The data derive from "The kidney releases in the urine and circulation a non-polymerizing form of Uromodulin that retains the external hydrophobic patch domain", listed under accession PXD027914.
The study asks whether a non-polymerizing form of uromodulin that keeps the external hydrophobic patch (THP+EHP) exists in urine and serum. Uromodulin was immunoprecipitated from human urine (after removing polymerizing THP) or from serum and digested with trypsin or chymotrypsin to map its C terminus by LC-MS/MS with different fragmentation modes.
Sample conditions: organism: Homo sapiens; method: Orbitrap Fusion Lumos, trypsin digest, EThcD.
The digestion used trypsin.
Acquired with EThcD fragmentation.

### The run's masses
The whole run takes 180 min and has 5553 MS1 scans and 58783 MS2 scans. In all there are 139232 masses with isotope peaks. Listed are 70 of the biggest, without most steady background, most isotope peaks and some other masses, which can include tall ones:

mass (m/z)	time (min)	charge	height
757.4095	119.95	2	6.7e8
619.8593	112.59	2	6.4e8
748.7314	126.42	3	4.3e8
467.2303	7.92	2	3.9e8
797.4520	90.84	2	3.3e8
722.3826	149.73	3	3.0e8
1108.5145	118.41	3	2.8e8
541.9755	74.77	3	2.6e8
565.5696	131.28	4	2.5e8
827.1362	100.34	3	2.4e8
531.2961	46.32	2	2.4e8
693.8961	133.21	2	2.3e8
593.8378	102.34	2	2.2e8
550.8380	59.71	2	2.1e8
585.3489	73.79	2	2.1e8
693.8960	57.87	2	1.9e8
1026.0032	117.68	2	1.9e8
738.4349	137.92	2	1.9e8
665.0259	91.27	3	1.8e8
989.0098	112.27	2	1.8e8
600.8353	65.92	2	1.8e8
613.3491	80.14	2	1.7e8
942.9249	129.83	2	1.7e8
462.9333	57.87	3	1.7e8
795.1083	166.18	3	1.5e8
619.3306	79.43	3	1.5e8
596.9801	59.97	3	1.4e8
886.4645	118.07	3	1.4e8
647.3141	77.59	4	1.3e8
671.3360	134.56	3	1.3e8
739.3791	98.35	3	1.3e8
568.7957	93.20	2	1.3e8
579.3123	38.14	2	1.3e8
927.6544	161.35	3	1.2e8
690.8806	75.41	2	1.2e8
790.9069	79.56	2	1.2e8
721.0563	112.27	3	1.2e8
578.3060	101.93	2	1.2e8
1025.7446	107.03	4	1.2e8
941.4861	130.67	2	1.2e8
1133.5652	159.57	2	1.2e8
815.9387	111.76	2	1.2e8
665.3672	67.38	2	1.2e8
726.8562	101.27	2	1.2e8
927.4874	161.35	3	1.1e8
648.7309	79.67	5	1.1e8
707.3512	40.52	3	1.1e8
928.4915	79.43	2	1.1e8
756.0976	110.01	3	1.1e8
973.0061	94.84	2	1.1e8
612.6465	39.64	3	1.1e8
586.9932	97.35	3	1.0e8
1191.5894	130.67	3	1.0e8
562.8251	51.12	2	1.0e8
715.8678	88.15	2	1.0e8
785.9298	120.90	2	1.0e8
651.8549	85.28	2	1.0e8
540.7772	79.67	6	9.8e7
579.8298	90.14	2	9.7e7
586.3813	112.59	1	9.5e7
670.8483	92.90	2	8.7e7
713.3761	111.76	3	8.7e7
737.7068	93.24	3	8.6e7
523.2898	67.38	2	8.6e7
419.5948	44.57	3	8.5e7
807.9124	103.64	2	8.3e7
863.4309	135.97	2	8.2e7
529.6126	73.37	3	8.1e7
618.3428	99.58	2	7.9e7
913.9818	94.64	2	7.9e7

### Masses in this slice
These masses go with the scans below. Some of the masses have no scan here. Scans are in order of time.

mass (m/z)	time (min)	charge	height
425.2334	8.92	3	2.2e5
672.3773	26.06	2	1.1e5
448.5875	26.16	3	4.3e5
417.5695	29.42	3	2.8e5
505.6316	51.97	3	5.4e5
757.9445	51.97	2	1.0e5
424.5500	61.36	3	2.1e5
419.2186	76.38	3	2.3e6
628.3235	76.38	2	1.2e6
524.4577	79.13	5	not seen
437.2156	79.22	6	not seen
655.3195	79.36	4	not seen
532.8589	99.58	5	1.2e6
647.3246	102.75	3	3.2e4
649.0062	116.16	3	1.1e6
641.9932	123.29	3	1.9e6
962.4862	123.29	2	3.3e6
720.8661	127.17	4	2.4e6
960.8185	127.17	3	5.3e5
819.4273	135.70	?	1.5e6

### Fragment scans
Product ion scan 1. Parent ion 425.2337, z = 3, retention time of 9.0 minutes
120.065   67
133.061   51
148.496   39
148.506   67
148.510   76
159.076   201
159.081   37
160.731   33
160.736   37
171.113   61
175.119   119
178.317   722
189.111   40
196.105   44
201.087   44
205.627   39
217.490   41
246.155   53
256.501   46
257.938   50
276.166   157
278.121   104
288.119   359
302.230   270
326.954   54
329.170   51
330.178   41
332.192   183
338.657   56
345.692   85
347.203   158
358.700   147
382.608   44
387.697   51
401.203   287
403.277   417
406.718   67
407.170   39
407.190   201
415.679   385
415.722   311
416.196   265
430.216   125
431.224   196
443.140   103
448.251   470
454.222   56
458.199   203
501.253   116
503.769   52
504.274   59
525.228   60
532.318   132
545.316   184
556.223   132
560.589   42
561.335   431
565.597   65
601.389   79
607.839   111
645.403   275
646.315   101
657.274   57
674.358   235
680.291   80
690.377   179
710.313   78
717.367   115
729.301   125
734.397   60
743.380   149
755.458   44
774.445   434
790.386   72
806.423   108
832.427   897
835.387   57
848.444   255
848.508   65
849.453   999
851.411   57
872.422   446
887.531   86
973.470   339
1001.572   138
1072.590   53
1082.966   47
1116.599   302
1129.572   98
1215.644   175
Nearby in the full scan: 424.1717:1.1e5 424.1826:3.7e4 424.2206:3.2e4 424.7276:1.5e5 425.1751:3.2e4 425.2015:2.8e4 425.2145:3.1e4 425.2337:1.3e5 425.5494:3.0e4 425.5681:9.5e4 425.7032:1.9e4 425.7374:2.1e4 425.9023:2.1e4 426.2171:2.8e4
Fragment annotation: 175.12 y(1) +R, 646.32 y(5), 501.25 z(4), 743.38 z(6) +IE, 872.42 z(7) +E, 973.47 z(8) +T, 1129.57 z(9) +R, 302.23 c(2) +KR, 403.28 c(3) +T, 532.32 c(4) +E, 645.40 c(5) +I, 774.45 c(6) +E, 887.53 c(7) +L, 1001.57 c(8) +N, 1116.60 c(9) +D
Rank 1: KRTEIELNDR
Estimated confidence: 99%
Probably co-isolated: TGELTTAR, 2+, precursor 424.73. Ions: 159.08 b(2), 246.16 y(2), 288.12 b(3), 347.20 y(3), 401.20 b(4), 448.25 y(4), 561.34 y(5), 690.38 y(6)

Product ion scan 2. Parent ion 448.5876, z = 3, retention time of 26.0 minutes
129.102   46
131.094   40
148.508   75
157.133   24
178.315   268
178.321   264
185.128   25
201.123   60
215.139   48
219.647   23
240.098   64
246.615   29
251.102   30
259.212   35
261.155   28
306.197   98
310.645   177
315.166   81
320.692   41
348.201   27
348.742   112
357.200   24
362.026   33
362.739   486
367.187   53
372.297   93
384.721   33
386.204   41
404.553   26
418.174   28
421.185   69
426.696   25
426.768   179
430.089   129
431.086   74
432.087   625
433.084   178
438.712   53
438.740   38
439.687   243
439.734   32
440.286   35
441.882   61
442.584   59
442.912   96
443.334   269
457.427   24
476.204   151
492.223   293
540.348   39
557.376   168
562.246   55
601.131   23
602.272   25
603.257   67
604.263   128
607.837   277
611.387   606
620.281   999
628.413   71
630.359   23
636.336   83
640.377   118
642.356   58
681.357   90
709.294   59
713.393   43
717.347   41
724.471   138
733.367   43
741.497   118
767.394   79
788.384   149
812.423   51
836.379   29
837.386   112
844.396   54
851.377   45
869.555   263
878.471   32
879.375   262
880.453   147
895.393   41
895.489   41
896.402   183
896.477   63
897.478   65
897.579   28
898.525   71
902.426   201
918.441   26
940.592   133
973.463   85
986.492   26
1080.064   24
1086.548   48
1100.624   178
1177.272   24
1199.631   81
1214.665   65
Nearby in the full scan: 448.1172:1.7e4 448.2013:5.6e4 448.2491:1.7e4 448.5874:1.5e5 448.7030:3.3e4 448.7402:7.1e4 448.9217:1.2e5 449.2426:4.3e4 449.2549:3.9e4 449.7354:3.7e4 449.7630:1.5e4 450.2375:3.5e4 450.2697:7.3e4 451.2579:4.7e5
Fragment annotation: 261.16 y(2) +NK, 421.19 y(3) +C(cam), 492.22 y(4) +A, 246.62 y(4)^2+, 620.28 y(5) +Q, 310.65 y(5)^2+, 733.37 y(6) +I, 367.19 y(6)^2+, 918.44 y(8) +NA, 131.09 z(1) +K, 476.20 z(4) +AC(cam)N, 604.26 z(5) +Q, 717.35 z(6) +I, 788.38 z(7) +A, 902.43 z(8) +N, 973.46 z(9) +A, 1086.55 z(10) +L, 1199.63 z(11) +L, 540.35 b(5), 611.39 b(6) +A, 306.20 b(6)^2+, 724.47 b(7) +I, 362.74 b(7)^2+, 426.77 b(8)^2+ +Q, 259.21 c(2) +KL, 372.30 c(3) +L, 443.33 c(4) +A, 557.38 c(5) +N, 628.41 c(6) +A, 741.50 c(7) +I, 869.56 c(8) +Q, 940.59 c(9) +A, 1100.62 c(10) +C(cam), 1214.67 c(11) +N, 607.84 c(11)^2+, 129.10 y(1)-H2O, 603.26 y(5)-NH3, 442.58 precursor-H2O^3+, 442.91 precursor-NH3^3+, 157.13 int. LA-CO, 185.13 int. LA
Rank 1: KLLANAIQAC(cam)NK
Estimated confidence: 99%

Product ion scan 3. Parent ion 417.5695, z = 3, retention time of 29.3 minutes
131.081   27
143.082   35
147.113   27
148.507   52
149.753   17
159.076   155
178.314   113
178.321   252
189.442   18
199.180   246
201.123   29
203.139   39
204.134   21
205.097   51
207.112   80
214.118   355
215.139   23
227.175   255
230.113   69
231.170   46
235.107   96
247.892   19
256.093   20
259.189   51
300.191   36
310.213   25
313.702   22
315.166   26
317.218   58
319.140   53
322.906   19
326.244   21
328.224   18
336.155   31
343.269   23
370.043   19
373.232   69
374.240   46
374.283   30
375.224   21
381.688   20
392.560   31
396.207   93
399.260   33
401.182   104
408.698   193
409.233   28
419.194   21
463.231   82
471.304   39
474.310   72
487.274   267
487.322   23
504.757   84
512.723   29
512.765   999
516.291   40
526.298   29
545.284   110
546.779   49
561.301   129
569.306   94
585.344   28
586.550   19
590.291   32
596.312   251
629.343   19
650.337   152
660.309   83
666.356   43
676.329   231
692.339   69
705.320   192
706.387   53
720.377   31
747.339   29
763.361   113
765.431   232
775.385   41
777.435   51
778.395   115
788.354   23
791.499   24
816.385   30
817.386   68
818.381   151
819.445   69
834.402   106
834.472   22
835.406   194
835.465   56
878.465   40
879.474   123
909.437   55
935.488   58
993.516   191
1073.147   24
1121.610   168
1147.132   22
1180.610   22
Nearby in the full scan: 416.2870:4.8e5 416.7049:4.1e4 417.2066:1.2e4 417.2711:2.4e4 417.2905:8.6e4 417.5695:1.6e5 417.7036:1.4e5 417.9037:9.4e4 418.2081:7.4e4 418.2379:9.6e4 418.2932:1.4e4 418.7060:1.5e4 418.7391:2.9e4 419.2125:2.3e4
Fragment annotation: 147.11 y(1) +K, 666.36 y(6), 463.23 y(8)^2+ +MQ, 512.77 y(9)^2+ +V, 569.31 y(10)^2+ +I, 259.19 z(2) +KK, 373.23 z(4) +GG, 487.27 z(5) +N, 650.34 z(6) +Y, 778.40 z(7) +Q, 909.44 z(8) +M, 504.76 z(9)^2+ +V, 227.18 b(2) +LI, 326.24 b(3) +V, 585.34 b(5) +MQ, 343.27 c(3) +LIV, 474.31 c(4) +M, 765.43 c(6) +QY, 879.47 c(7) +N, 993.52 c(9) +GG, 1121.61 c(10) +K, 317.22 z(3)+H, 374.24 z(4)+H, 878.47 c(7)-H, 935.49 c(8)-H, 199.18 a(2)
Rank 1: LIVMQYNGGKK
Estimated confidence: 99%

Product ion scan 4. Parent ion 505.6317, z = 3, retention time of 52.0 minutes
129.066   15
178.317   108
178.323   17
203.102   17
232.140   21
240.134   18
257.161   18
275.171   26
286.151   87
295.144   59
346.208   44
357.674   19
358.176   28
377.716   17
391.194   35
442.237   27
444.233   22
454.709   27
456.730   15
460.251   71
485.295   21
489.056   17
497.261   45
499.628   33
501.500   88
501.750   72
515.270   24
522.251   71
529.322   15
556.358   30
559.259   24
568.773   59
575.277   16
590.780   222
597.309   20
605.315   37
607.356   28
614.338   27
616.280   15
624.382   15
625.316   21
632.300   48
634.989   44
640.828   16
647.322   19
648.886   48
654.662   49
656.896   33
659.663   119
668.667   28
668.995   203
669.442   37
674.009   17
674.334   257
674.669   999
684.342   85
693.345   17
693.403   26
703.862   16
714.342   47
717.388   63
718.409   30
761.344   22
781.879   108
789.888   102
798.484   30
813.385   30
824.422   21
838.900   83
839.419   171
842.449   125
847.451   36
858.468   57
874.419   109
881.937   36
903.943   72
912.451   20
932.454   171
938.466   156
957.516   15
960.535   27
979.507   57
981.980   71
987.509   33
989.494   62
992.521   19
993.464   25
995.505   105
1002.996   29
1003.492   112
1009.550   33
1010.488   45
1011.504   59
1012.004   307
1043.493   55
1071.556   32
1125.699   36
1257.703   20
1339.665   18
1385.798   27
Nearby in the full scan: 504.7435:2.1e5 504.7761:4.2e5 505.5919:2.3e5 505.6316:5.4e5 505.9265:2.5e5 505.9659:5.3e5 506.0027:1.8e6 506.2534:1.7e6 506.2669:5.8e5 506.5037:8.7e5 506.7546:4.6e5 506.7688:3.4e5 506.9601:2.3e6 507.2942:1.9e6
Fragment annotation: 656.90 y(12)^2+, 556.36 z(5), 669.44 z(6) +I, 798.48 z(7) +E, 1125.70 z(10) +TIL, 648.89 z(12)^2+ +NG, 203.10 b(2) +TT, 391.19 c(4), 718.41 c(7) +TIL, 847.45 c(8) +E, 960.54 c(9) +I, 1257.70 c(12) +TPV, 1385.80 c(13) +K, 693.40 c(13)^2+, 499.63 precursor-H2O^3+
Rank 1: TTNGTILEITPVKK
Estimated confidence: 90%
Probably co-isolated: HALVSVFEGNDAAGK, 3+, precursor 505.59. Ions: 275.17 y(3), 346.21 y(4), 575.28 y(6), 607.36 b(6), 632.30 y(7), 761.34 y(8)

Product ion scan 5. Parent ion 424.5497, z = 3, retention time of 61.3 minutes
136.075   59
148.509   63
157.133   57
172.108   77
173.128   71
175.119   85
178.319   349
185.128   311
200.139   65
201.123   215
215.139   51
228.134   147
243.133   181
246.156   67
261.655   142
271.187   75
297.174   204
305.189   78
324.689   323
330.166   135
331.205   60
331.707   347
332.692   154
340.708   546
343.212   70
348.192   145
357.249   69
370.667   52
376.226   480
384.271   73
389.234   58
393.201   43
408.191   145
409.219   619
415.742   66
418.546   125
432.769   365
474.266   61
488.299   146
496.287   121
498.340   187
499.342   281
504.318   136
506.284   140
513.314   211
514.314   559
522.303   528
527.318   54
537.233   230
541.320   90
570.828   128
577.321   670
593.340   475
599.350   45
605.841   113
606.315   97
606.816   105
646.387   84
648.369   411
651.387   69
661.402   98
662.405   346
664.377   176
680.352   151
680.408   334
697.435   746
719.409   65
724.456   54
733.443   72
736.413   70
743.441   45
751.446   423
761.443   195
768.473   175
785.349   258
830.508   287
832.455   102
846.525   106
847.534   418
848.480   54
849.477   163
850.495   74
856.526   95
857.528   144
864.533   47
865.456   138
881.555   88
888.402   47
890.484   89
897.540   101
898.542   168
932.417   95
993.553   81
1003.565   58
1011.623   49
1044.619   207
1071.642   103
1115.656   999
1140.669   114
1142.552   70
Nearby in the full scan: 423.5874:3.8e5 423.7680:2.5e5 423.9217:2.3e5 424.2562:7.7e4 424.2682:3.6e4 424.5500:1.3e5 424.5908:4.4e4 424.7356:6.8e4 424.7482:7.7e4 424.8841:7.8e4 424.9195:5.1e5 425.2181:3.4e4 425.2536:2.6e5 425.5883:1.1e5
Fragment annotation: 357.25 y(3) +LPK, 504.32 y(4) +F, 651.39 y(5) +F, 488.30 z(4), 736.41 z(6) +TF, 865.46 z(7) +E, 993.55 z(8) +K, 408.19 c(3) +DM(ox)K, 537.23 c(4) +E, 785.35 c(6) +TF, 932.42 c(7) +F, 1142.55 c(9) +LP, 496.29 y(8)-H2O^2+, 418.55 precursor-H2O^3+
Rank 1: DM(ox)KETFFLPK
Estimated confidence: 90%

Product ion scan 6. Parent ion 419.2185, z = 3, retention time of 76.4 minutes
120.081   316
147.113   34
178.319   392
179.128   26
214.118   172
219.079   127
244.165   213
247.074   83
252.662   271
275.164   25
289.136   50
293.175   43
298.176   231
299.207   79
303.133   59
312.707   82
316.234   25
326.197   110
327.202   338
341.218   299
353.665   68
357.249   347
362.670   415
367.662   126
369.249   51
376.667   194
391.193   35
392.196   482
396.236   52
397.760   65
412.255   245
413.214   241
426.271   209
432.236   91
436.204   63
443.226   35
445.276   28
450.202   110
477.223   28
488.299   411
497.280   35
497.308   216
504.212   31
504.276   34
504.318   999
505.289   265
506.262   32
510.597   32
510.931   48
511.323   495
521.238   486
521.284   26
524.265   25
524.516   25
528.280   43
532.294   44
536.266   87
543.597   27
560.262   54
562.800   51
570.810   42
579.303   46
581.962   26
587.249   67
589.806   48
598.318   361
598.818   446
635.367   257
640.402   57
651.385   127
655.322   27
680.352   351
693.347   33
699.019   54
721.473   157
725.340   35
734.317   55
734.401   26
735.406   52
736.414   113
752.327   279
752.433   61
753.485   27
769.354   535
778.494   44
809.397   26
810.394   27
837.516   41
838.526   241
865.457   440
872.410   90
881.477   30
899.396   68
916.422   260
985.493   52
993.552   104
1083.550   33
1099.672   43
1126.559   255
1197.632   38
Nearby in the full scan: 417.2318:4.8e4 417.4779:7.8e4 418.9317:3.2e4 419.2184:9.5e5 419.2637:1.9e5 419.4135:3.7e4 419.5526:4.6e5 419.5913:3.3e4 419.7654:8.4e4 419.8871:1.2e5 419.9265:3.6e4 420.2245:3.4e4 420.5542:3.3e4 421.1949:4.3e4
Against scan 5, the neutral mass is about 15.99 Da lighter. Shared peaks include that scan's y(3), y(4), y(5), z(4), z(6), z(7) and z(8). Shifted by that mass: that scan's c(3) to 392.20, c(4) to 521.24, c(6) to 769.35, c(7) to 916.42, c(9) to 1126.56.
Fragment annotation: 147.11 y(1) +K, 244.17 y(2) +P, 357.25 y(3) +L, 179.13 y(3)^2+, 504.32 y(4) +F, 252.66 y(4)^2+, 651.39 y(5) +F, 326.20 y(5)^2+, 752.43 y(6) +T, 881.48 y(7) +E, 505.29 y(8)^2+ +K, 570.81 y(9)^2+ +M, 488.30 z(4), 635.37 z(5) +F, 736.41 z(6) +T, 865.46 z(7) +E, 993.55 z(8) +K, 497.28 z(8)^2+, 562.80 z(9)^2+ +M, 247.07 b(2) +DM, 504.21 b(4) +KE, 303.13 b(5)^2+ +T, 752.33 b(6) +F, 376.67 b(6)^2+, 899.40 b(7) +F, 450.20 b(7)^2+, 392.20 c(3) +DMK, 521.24 c(4) +E, 769.35 c(6) +TF, 916.42 c(7) +F, 1126.56 c(9) +LP, 735.41 y(6)-NH3, 432.24 y(7)-H2O^2+, 587.25 b(5)-H2O, 734.32 b(6)-H2O, 367.66 b(6)-H2O^2+, 219.08 a(2), 413.21 precursor-H2O^3+, 506.26 int. KETF, 120.08 imm(F)
Rank 1: DMKETFFLPK
Estimated confidence: 99%

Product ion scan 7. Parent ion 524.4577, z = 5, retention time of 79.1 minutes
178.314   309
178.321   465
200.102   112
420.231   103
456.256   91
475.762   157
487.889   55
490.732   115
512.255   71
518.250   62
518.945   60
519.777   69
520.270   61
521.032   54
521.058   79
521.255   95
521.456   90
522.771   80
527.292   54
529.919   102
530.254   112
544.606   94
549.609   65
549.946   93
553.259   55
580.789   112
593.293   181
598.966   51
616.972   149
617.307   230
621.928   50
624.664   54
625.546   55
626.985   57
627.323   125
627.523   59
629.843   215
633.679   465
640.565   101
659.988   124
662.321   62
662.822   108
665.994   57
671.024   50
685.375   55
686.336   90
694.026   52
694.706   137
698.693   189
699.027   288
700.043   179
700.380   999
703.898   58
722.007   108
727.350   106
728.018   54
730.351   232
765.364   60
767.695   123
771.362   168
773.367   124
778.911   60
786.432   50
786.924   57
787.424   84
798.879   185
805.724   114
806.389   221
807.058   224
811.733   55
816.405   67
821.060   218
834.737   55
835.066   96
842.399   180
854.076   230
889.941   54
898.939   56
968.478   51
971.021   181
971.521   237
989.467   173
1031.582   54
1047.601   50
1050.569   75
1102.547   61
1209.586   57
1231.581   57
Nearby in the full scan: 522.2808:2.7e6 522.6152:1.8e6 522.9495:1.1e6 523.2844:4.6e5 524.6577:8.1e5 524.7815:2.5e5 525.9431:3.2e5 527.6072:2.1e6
Fragment annotation: 520.27 y(9)^2+, 549.61 y(14)^3+, 727.35 y(19)^3+, 686.34 z(6), 512.26 z(9)^2+ +LSH, 580.79 z(10)^2+ +H, 662.32 z(11)^2+ +Y, 593.29 z(15)^3+, 616.97 z(16)^3+ +A, 659.99 z(17)^3+ +E, 722.01 z(19)^3+ +AD, 767.70 z(20)^3+ +H, 456.26 c(4), 527.29 c(5) +A, 771.36 c(7) +DE, 842.40 c(8) +A, 989.47 c(9) +F, 1102.55 c(10) +L, 730.35 c(13)^2+ +GHY, 798.88 c(14)^2+ +H, 898.94 c(16)^2+ +LS, 821.06 c(22)^3+, 549.95 y(14)^3+ M+1, 617.31 z(16)^3+ M+1
Rank 1: TSLHADEAFLGHYHLSHDPFAPR
Estimated confidence: 99%

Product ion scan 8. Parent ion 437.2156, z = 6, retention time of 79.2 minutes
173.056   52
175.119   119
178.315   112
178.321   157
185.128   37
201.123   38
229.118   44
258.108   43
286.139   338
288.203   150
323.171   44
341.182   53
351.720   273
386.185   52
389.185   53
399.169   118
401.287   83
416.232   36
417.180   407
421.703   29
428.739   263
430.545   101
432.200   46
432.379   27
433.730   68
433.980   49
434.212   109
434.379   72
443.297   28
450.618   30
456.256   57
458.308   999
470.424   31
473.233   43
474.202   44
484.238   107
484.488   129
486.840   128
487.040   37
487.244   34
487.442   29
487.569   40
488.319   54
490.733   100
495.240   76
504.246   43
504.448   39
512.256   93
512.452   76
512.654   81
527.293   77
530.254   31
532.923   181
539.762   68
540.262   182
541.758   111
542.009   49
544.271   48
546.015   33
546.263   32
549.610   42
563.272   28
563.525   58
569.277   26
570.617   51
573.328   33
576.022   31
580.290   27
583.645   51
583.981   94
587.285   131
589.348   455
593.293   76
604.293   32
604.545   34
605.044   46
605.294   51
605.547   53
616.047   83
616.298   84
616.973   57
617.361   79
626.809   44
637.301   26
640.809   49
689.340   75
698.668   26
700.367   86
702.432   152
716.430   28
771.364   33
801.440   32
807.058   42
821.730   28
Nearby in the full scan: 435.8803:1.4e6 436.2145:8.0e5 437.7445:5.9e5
Same neutral mass as scan 7, at another charge and at about the same time. The peaks in common include scan 7's c(4), c(5), c(7), y(14)^3+, z(9)^2+, z(15)^3+ and z(16)^3+.
Fragment annotation: 175.12 y(1) +R, 549.61 y(14)^3+, 512.26 z(9)^2+, 487.57 z(12)^3+ +HYH, 544.27 z(14)^3+ +LG, 593.29 z(15)^3+ +F, 616.97 z(16)^3+ +A, 456.26 c(4), 527.29 c(5) +A, 771.36 c(7) +DE, 386.19 c(7)^2+, 421.70 c(8)^2+ +A, 495.24 c(9)^2+ +F, 580.29 c(11)^2+ +LG, 532.92 c(14)^3+ +HYH, 570.62 c(15)^3+ +L, 434.21 precursor-H2O^6+, 434.38 precursor-NH3^6+
Rank 1: TSLHADEAFLGHYHLSHDPFAPR
Estimated confidence: 90%
Probably co-isolated: GDLMGILR, 2+, precursor 437.74. Ions: 173.06 b(2), 286.14 b(3), 288.20 y(2), 401.29 y(3), 417.18 b(4), 458.31 y(4), 474.20 b(5), 587.29 b(6), 589.35 y(5), 700.37 b(7), 702.43 y(6)

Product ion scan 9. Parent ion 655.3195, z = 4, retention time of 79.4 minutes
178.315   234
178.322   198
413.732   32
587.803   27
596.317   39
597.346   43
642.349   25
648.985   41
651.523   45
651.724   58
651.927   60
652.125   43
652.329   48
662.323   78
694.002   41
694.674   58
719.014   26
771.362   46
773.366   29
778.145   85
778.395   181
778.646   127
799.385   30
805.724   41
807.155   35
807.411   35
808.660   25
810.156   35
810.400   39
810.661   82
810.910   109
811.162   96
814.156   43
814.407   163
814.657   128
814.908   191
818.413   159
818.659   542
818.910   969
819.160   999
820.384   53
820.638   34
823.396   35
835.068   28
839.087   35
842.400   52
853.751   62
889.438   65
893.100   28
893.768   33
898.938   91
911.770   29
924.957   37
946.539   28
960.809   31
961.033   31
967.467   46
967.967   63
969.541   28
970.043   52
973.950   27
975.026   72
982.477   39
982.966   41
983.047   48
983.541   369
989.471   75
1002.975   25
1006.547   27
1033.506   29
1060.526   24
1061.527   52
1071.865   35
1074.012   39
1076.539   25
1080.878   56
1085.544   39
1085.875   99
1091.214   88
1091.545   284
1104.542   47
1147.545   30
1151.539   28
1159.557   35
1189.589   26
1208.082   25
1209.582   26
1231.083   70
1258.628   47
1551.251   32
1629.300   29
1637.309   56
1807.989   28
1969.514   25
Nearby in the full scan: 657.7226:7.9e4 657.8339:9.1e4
Same neutral mass as scan 7, in a different charge state and at about the same time. Shared peaks include that scan's c(7), c(8), c(9), c(16)^2+ and z(11)^2+.
Fragment annotation: 823.40 z(7), 662.32 z(11)^2+, 889.44 z(15)^2+, 924.96 z(16)^2+ +A, 771.36 c(7), 842.40 c(8) +A, 989.47 c(9) +F, 898.94 c(16)^2+, 967.47 c(17)^2+ +H, 1231.08 c(22)^2+, 814.91 y(14)-H2O^2+, 967.97 c(17)^2+ M+1
Rank 1: TSLHADEAFLGHYHLSHDPFAPR
Estimated confidence: 90%

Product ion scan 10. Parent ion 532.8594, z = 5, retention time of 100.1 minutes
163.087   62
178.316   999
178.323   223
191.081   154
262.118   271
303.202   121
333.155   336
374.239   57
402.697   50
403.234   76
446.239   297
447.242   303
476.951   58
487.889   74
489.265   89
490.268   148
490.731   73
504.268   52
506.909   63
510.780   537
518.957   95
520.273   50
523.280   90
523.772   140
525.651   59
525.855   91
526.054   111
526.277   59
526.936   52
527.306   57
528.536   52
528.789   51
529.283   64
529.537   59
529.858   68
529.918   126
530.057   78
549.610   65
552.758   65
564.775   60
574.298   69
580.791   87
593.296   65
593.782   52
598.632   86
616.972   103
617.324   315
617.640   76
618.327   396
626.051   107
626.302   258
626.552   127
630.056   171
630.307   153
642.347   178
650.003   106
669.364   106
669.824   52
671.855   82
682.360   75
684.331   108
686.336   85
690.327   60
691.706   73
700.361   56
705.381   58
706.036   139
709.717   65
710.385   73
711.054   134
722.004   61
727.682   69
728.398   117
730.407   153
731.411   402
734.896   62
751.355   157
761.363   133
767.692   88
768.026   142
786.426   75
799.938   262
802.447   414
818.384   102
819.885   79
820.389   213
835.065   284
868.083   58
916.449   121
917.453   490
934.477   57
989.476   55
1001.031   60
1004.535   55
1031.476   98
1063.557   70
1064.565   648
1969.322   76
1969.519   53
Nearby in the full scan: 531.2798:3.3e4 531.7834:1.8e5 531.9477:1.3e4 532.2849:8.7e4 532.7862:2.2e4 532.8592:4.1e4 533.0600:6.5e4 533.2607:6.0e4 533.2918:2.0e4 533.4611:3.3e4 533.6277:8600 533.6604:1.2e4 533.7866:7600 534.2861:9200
Relative to scan 7, the neutral mass is about 42.01 Da heavier. The peaks in common include that scan's y(9)^2+, y(14)^3+, z(6), z(10)^2+, z(15)^3+, z(16)^3+, z(19)^3+ and z(20)^3+. Shifted by that mass, divided by the ion's charge: scan 7's c(9) to 1031.48, c(13)^2+ to 751.36, c(14)^2+ to 819.89, c(22)^3+ to 835.07.
Fragment annotation: 520.27 y(9)^2+, 549.61 y(14)^3+, 598.63 y(15)^3+ +F, 686.34 z(6), 580.79 z(10)^2+, 593.30 z(15)^3+, 616.97 z(16)^3+ +A, 989.48 z(17)^2+ +E, 722.00 z(19)^3+ +AD, 767.69 z(20)^3+ +H, 684.33 c(6), 1031.48 c(9) +EAF, 669.82 c(12)^2+ +LGH, 751.36 c(13)^2+ +Y, 819.89 c(14)^2+ +H, 835.07 c(22)^3+, 768.03 z(20)^3+ M+1
Rank 1: (ac)-TSLHADEAFLGHYHLSHDPFAPR
Estimated confidence: 90%

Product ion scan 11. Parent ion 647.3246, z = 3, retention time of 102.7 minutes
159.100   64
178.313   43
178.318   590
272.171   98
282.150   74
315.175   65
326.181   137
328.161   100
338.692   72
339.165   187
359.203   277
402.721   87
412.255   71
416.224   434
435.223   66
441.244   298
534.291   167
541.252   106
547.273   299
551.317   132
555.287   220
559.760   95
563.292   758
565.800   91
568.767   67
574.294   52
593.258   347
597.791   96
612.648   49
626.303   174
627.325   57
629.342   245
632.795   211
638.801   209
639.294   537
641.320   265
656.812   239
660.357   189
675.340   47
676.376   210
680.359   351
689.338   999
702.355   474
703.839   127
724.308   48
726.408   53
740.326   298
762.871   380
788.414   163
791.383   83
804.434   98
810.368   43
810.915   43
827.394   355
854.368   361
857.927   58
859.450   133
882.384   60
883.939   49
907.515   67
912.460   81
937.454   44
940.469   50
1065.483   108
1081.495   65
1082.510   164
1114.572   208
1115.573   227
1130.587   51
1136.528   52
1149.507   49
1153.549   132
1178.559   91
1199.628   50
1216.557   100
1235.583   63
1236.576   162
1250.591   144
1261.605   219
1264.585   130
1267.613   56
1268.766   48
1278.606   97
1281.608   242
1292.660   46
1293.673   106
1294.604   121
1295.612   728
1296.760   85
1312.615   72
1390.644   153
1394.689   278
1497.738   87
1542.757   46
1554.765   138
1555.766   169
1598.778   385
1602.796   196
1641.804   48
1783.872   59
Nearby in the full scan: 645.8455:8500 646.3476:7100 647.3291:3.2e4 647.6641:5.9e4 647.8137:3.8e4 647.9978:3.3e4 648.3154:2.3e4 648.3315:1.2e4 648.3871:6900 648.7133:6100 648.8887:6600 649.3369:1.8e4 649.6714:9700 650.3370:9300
Fragment annotation: 272.17 y(2) +PR, 359.20 y(3) +S, 416.22 y(4) +G, 563.29 y(5) +F, 282.15 y(5)^2+, 676.38 y(6) +I, 338.69 y(6)^2+, 804.43 y(7) +Q, 402.72 y(7)^2+, 1130.59 y(11), 565.80 y(11)^2+, 703.84 y(13)^2+ +EM(ox), 159.10 z(1) +R, 547.27 z(5), 660.36 z(6) +I, 788.41 z(7) +Q, 859.45 z(8) +A, 1114.57 z(11) +GPT, 1261.61 z(12) +M(ox), 1390.64 z(13) +E, 1602.80 z(15) +LV, 435.22 b(4), 534.29 b(5) +V, 810.37 b(7) +EM(ox), 1065.48 b(10) +GPT, 1136.53 b(11) +A, 1264.59 b(12) +Q, 339.17 c(3) +TGY, 551.32 c(5) +LV, 680.36 c(6) +E, 827.39 c(7) +M(ox), 1082.51 c(10) +GPT, 1153.55 c(11) +A, 1281.61 c(12) +Q, 1394.69 c(13) +I, 1598.78 c(15) +FG, 1115.57 z(11)+H, 641.32 precursor-H2O^3+
Rank 1: TGYLVEM(ox)GPTAQIFGSPR
Estimated confidence: 99%

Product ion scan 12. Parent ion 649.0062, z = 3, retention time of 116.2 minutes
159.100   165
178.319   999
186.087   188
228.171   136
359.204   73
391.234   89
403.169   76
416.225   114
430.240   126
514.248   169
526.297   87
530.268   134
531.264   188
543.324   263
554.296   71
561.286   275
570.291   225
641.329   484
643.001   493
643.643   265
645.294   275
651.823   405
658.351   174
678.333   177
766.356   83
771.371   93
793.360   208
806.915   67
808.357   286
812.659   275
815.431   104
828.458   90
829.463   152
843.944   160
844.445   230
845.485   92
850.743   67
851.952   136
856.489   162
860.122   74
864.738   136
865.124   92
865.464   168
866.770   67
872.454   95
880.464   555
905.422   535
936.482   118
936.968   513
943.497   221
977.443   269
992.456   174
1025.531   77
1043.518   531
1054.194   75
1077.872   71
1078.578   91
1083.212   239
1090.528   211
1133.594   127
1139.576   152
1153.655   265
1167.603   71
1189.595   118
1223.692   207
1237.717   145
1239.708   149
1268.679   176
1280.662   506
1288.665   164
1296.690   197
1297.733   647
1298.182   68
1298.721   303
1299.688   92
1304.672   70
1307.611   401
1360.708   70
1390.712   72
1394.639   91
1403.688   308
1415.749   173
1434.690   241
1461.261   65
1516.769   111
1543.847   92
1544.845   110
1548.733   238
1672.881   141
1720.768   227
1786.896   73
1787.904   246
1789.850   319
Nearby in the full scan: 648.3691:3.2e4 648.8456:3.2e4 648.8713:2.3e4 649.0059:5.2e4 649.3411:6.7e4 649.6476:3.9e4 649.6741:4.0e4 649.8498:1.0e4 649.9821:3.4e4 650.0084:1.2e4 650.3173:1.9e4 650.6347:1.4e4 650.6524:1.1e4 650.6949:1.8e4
Fragment annotation: 1304.67 y(11), 851.95 y(15)^2+, 880.46 y(16)^2+ +G, 159.10 z(1) +R, 403.17 z(3) +ED, 531.26 z(4) +K, 678.33 z(5) +F, 793.36 z(6) +D, 977.44 z(8) +SP, 1090.53 z(9) +L, 1189.60 z(10) +V, 1288.67 z(11) +V, 1403.69 z(12) +D, 1516.77 z(13) +L, 815.43 z(14)^2+ +L, 843.94 z(15)^2+ +G, 872.45 z(16)^2+ +G, 936.48 z(17)^2+ +Q, 186.09 b(2) +GQ, 526.30 b(6), 641.33 b(7) +D, 430.24 c(5), 543.32 c(6) +L, 658.35 c(7) +D, 856.49 c(9) +VV, 1153.66 c(12) +LSP, 1268.68 c(13) +D, 1415.75 c(14) +F, 1543.85 c(15) +K, 1672.88 c(16) +E, 1787.90 c(17) +D, 1786.90 c(17)-H, 643.00 precursor-H2O^3+, 844.45 z(15)^2+ M+1, 1544.85 c(15) M+1
Rank 1: GQGGLLDVVLSPDFKEDR
Estimated confidence: 99%

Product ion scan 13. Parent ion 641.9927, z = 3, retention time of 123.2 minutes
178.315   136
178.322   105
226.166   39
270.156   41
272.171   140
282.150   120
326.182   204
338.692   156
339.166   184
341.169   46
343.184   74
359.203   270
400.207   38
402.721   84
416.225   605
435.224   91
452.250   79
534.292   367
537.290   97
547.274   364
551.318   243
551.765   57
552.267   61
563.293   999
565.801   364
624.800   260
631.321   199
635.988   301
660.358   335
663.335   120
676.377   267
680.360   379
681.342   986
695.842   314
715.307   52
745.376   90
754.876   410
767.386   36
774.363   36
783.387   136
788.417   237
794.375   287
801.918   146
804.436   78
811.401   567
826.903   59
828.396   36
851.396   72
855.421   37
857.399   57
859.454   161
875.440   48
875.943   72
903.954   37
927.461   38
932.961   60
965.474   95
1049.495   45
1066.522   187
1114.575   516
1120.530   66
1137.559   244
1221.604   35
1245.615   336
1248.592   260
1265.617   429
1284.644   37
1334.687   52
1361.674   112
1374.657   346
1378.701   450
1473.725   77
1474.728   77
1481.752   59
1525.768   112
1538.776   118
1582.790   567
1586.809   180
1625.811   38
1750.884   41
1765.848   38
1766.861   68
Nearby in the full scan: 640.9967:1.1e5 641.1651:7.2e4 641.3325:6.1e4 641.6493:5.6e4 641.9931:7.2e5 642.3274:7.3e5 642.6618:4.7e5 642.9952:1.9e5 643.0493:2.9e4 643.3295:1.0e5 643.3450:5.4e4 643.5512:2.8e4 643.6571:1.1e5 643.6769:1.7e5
Compared with scan 11, the neutral mass is about 16.00 Da lighter. Recurring here: scan 11's y(7), y(7)^2+, y(11)^2+, z(5), z(6), z(7), z(8) and z(11). Shifted by that mass: that scan's b(7) to 794.38, b(10) to 1049.50, b(11) to 1120.53, b(12) to 1248.59, c(7) to 811.40.
Fragment annotation: 272.17 y(2) +PR, 359.20 y(3) +S, 416.23 y(4) +G, 563.29 y(5) +F, 282.15 y(5)^2+, 676.38 y(6) +I, 338.69 y(6)^2+, 804.44 y(7) +Q, 402.72 y(7)^2+, 537.29 y(10)^2+ +PTA, 565.80 y(11)^2+ +G, 631.32 y(12)^2+ +M, 695.84 y(13)^2+ +E, 745.38 y(14)^2+ +V, 801.92 y(15)^2+ +L, 343.18 z(3) +SPR, 400.21 z(4) +G, 547.27 z(5) +F, 660.36 z(6) +I, 788.42 z(7) +Q, 859.45 z(8) +A, 1114.58 z(11) +GPT, 1245.62 z(12) +M, 1374.66 z(13) +E, 1473.73 z(14) +V, 1586.81 z(15) +L, 875.44 z(16)^2+ +Y, 903.95 z(17)^2+ +G, 435.22 b(4), 534.29 b(5) +V, 663.34 b(6) +E, 794.38 b(7) +M, 851.40 b(8) +G, 1049.50 b(10) +PT, 1120.53 b(11) +A, 1248.59 b(12) +Q, 1361.67 b(13) +I, 339.17 c(3) +TGY, 452.25 c(4) +L, 551.32 c(5) +V, 680.36 c(6) +E, 811.40 c(7) +M, 965.47 c(9) +GP, 1066.52 c(10) +T, 1137.56 c(11) +A, 1265.62 c(12) +Q, 1378.70 c(13) +I, 1525.77 c(14) +F, 1582.79 c(15) +G, 1766.86 c(17) +SP, 1474.73 z(14)+H, 1750.88 z(16)+H, 635.99 precursor-H2O^3+, 875.94 z(16)^2+ M+1
Rank 1: TGYLVEMGPTAQIFGSPR
Estimated confidence: 99%

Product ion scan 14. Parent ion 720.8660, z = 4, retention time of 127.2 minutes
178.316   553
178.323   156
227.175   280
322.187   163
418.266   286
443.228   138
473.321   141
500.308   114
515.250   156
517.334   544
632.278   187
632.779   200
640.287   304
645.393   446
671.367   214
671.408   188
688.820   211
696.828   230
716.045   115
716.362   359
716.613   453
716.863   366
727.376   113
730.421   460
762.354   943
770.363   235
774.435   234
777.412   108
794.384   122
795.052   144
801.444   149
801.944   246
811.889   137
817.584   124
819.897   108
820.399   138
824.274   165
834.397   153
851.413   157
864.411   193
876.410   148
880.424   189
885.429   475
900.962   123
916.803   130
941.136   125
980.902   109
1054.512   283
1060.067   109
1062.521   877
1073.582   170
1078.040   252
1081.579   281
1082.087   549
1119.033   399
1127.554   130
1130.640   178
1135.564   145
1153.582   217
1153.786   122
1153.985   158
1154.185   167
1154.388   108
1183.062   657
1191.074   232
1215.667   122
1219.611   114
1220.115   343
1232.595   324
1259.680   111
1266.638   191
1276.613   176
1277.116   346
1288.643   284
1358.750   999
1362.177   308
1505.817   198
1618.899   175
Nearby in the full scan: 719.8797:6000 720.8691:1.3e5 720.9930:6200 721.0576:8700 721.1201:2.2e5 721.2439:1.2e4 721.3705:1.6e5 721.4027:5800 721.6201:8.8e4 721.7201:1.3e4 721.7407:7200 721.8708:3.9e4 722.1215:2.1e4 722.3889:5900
Fragment annotation: 322.19 y(2) +FR, 640.29 y(11)^2+, 696.83 y(12)^2+ +I, 770.36 y(13)^2+ +F, 819.90 y(14)^2+ +V, 1062.52 y(18)^2+, 1191.07 y(21)^2+ +AGE, 794.38 y(21)^3+, 885.43 y(24)^3+ +SSV, 443.23 z(3) +HFR, 727.38 z(6) +NIG, 632.28 z(11)^2+, 688.82 z(12)^2+ +I, 762.35 z(13)^2+ +F, 811.89 z(14)^2+ +V, 876.41 z(15)^2+ +E, 1054.51 z(18)^2+ +KID, 1119.03 z(19)^2+ +E, 1183.06 z(21)^2+ +AG, 1232.60 z(22)^2+ +V, 227.18 b(2) +LL, 500.31 b(5) +SSV, 671.37 b(13)^2+, 801.44 b(15)^2+ +FI, 418.27 c(4), 517.33 c(5) +V, 645.39 c(7) +AG, 774.44 c(8) +E, 1130.64 c(11) +KID, 1259.68 c(12) +E, 1358.75 c(13) +V, 1505.82 c(14) +F, 1618.90 c(15) +I, 1078.04 c(20)^2+, 1220.12 c(23)^2+ +NIG, 1288.64 c(24)^2+ +H, 1362.18 c(25)^2+ +F, 716.36 precursor-H2O^4+, 716.61 precursor-NH3^4+, 632.78 z(11)^2+ M+1, 716.86 precursor-NH3^4+ M+1, 801.94 b(15)^2+ M+1, 820.40 y(14)^2+ M+1
Rank 1: LLSSVAGEKIDEVFIGSC(cam)MTNIGHFR
Estimated confidence: 99%

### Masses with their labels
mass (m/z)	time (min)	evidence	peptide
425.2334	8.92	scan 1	KRTEIELNDR
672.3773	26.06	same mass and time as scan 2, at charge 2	KLLANAIQAC(cam)NK
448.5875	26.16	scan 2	KLLANAIQAC(cam)NK
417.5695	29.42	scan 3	LIVMQYNGGKK
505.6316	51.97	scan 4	TTNGTILEITPVKK
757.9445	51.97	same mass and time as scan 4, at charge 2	TTNGTILEITPVKK
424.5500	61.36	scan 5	DM(ox)KETFFLPK
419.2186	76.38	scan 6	DMKETFFLPK
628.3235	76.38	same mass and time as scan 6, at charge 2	DMKETFFLPK
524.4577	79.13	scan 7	TSLHADEAFLGHYHLSHDPFAPR
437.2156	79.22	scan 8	TSLHADEAFLGHYHLSHDPFAPR
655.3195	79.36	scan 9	TSLHADEAFLGHYHLSHDPFAPR
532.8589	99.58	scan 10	(ac)-TSLHADEAFLGHYHLSHDPFAPR
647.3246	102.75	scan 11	TGYLVEM(ox)GPTAQIFGSPR
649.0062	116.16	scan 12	GQGGLLDVVLSPDFKEDR
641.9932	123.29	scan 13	TGYLVEMGPTAQIFGSPR
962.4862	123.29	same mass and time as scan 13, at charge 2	TGYLVEMGPTAQIFGSPR
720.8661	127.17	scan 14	LLSSVAGEKIDEVFIGSC(cam)MTNIGHFR
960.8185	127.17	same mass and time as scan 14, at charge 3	LLSSVAGEKIDEVFIGSC(cam)MTNIGHFR
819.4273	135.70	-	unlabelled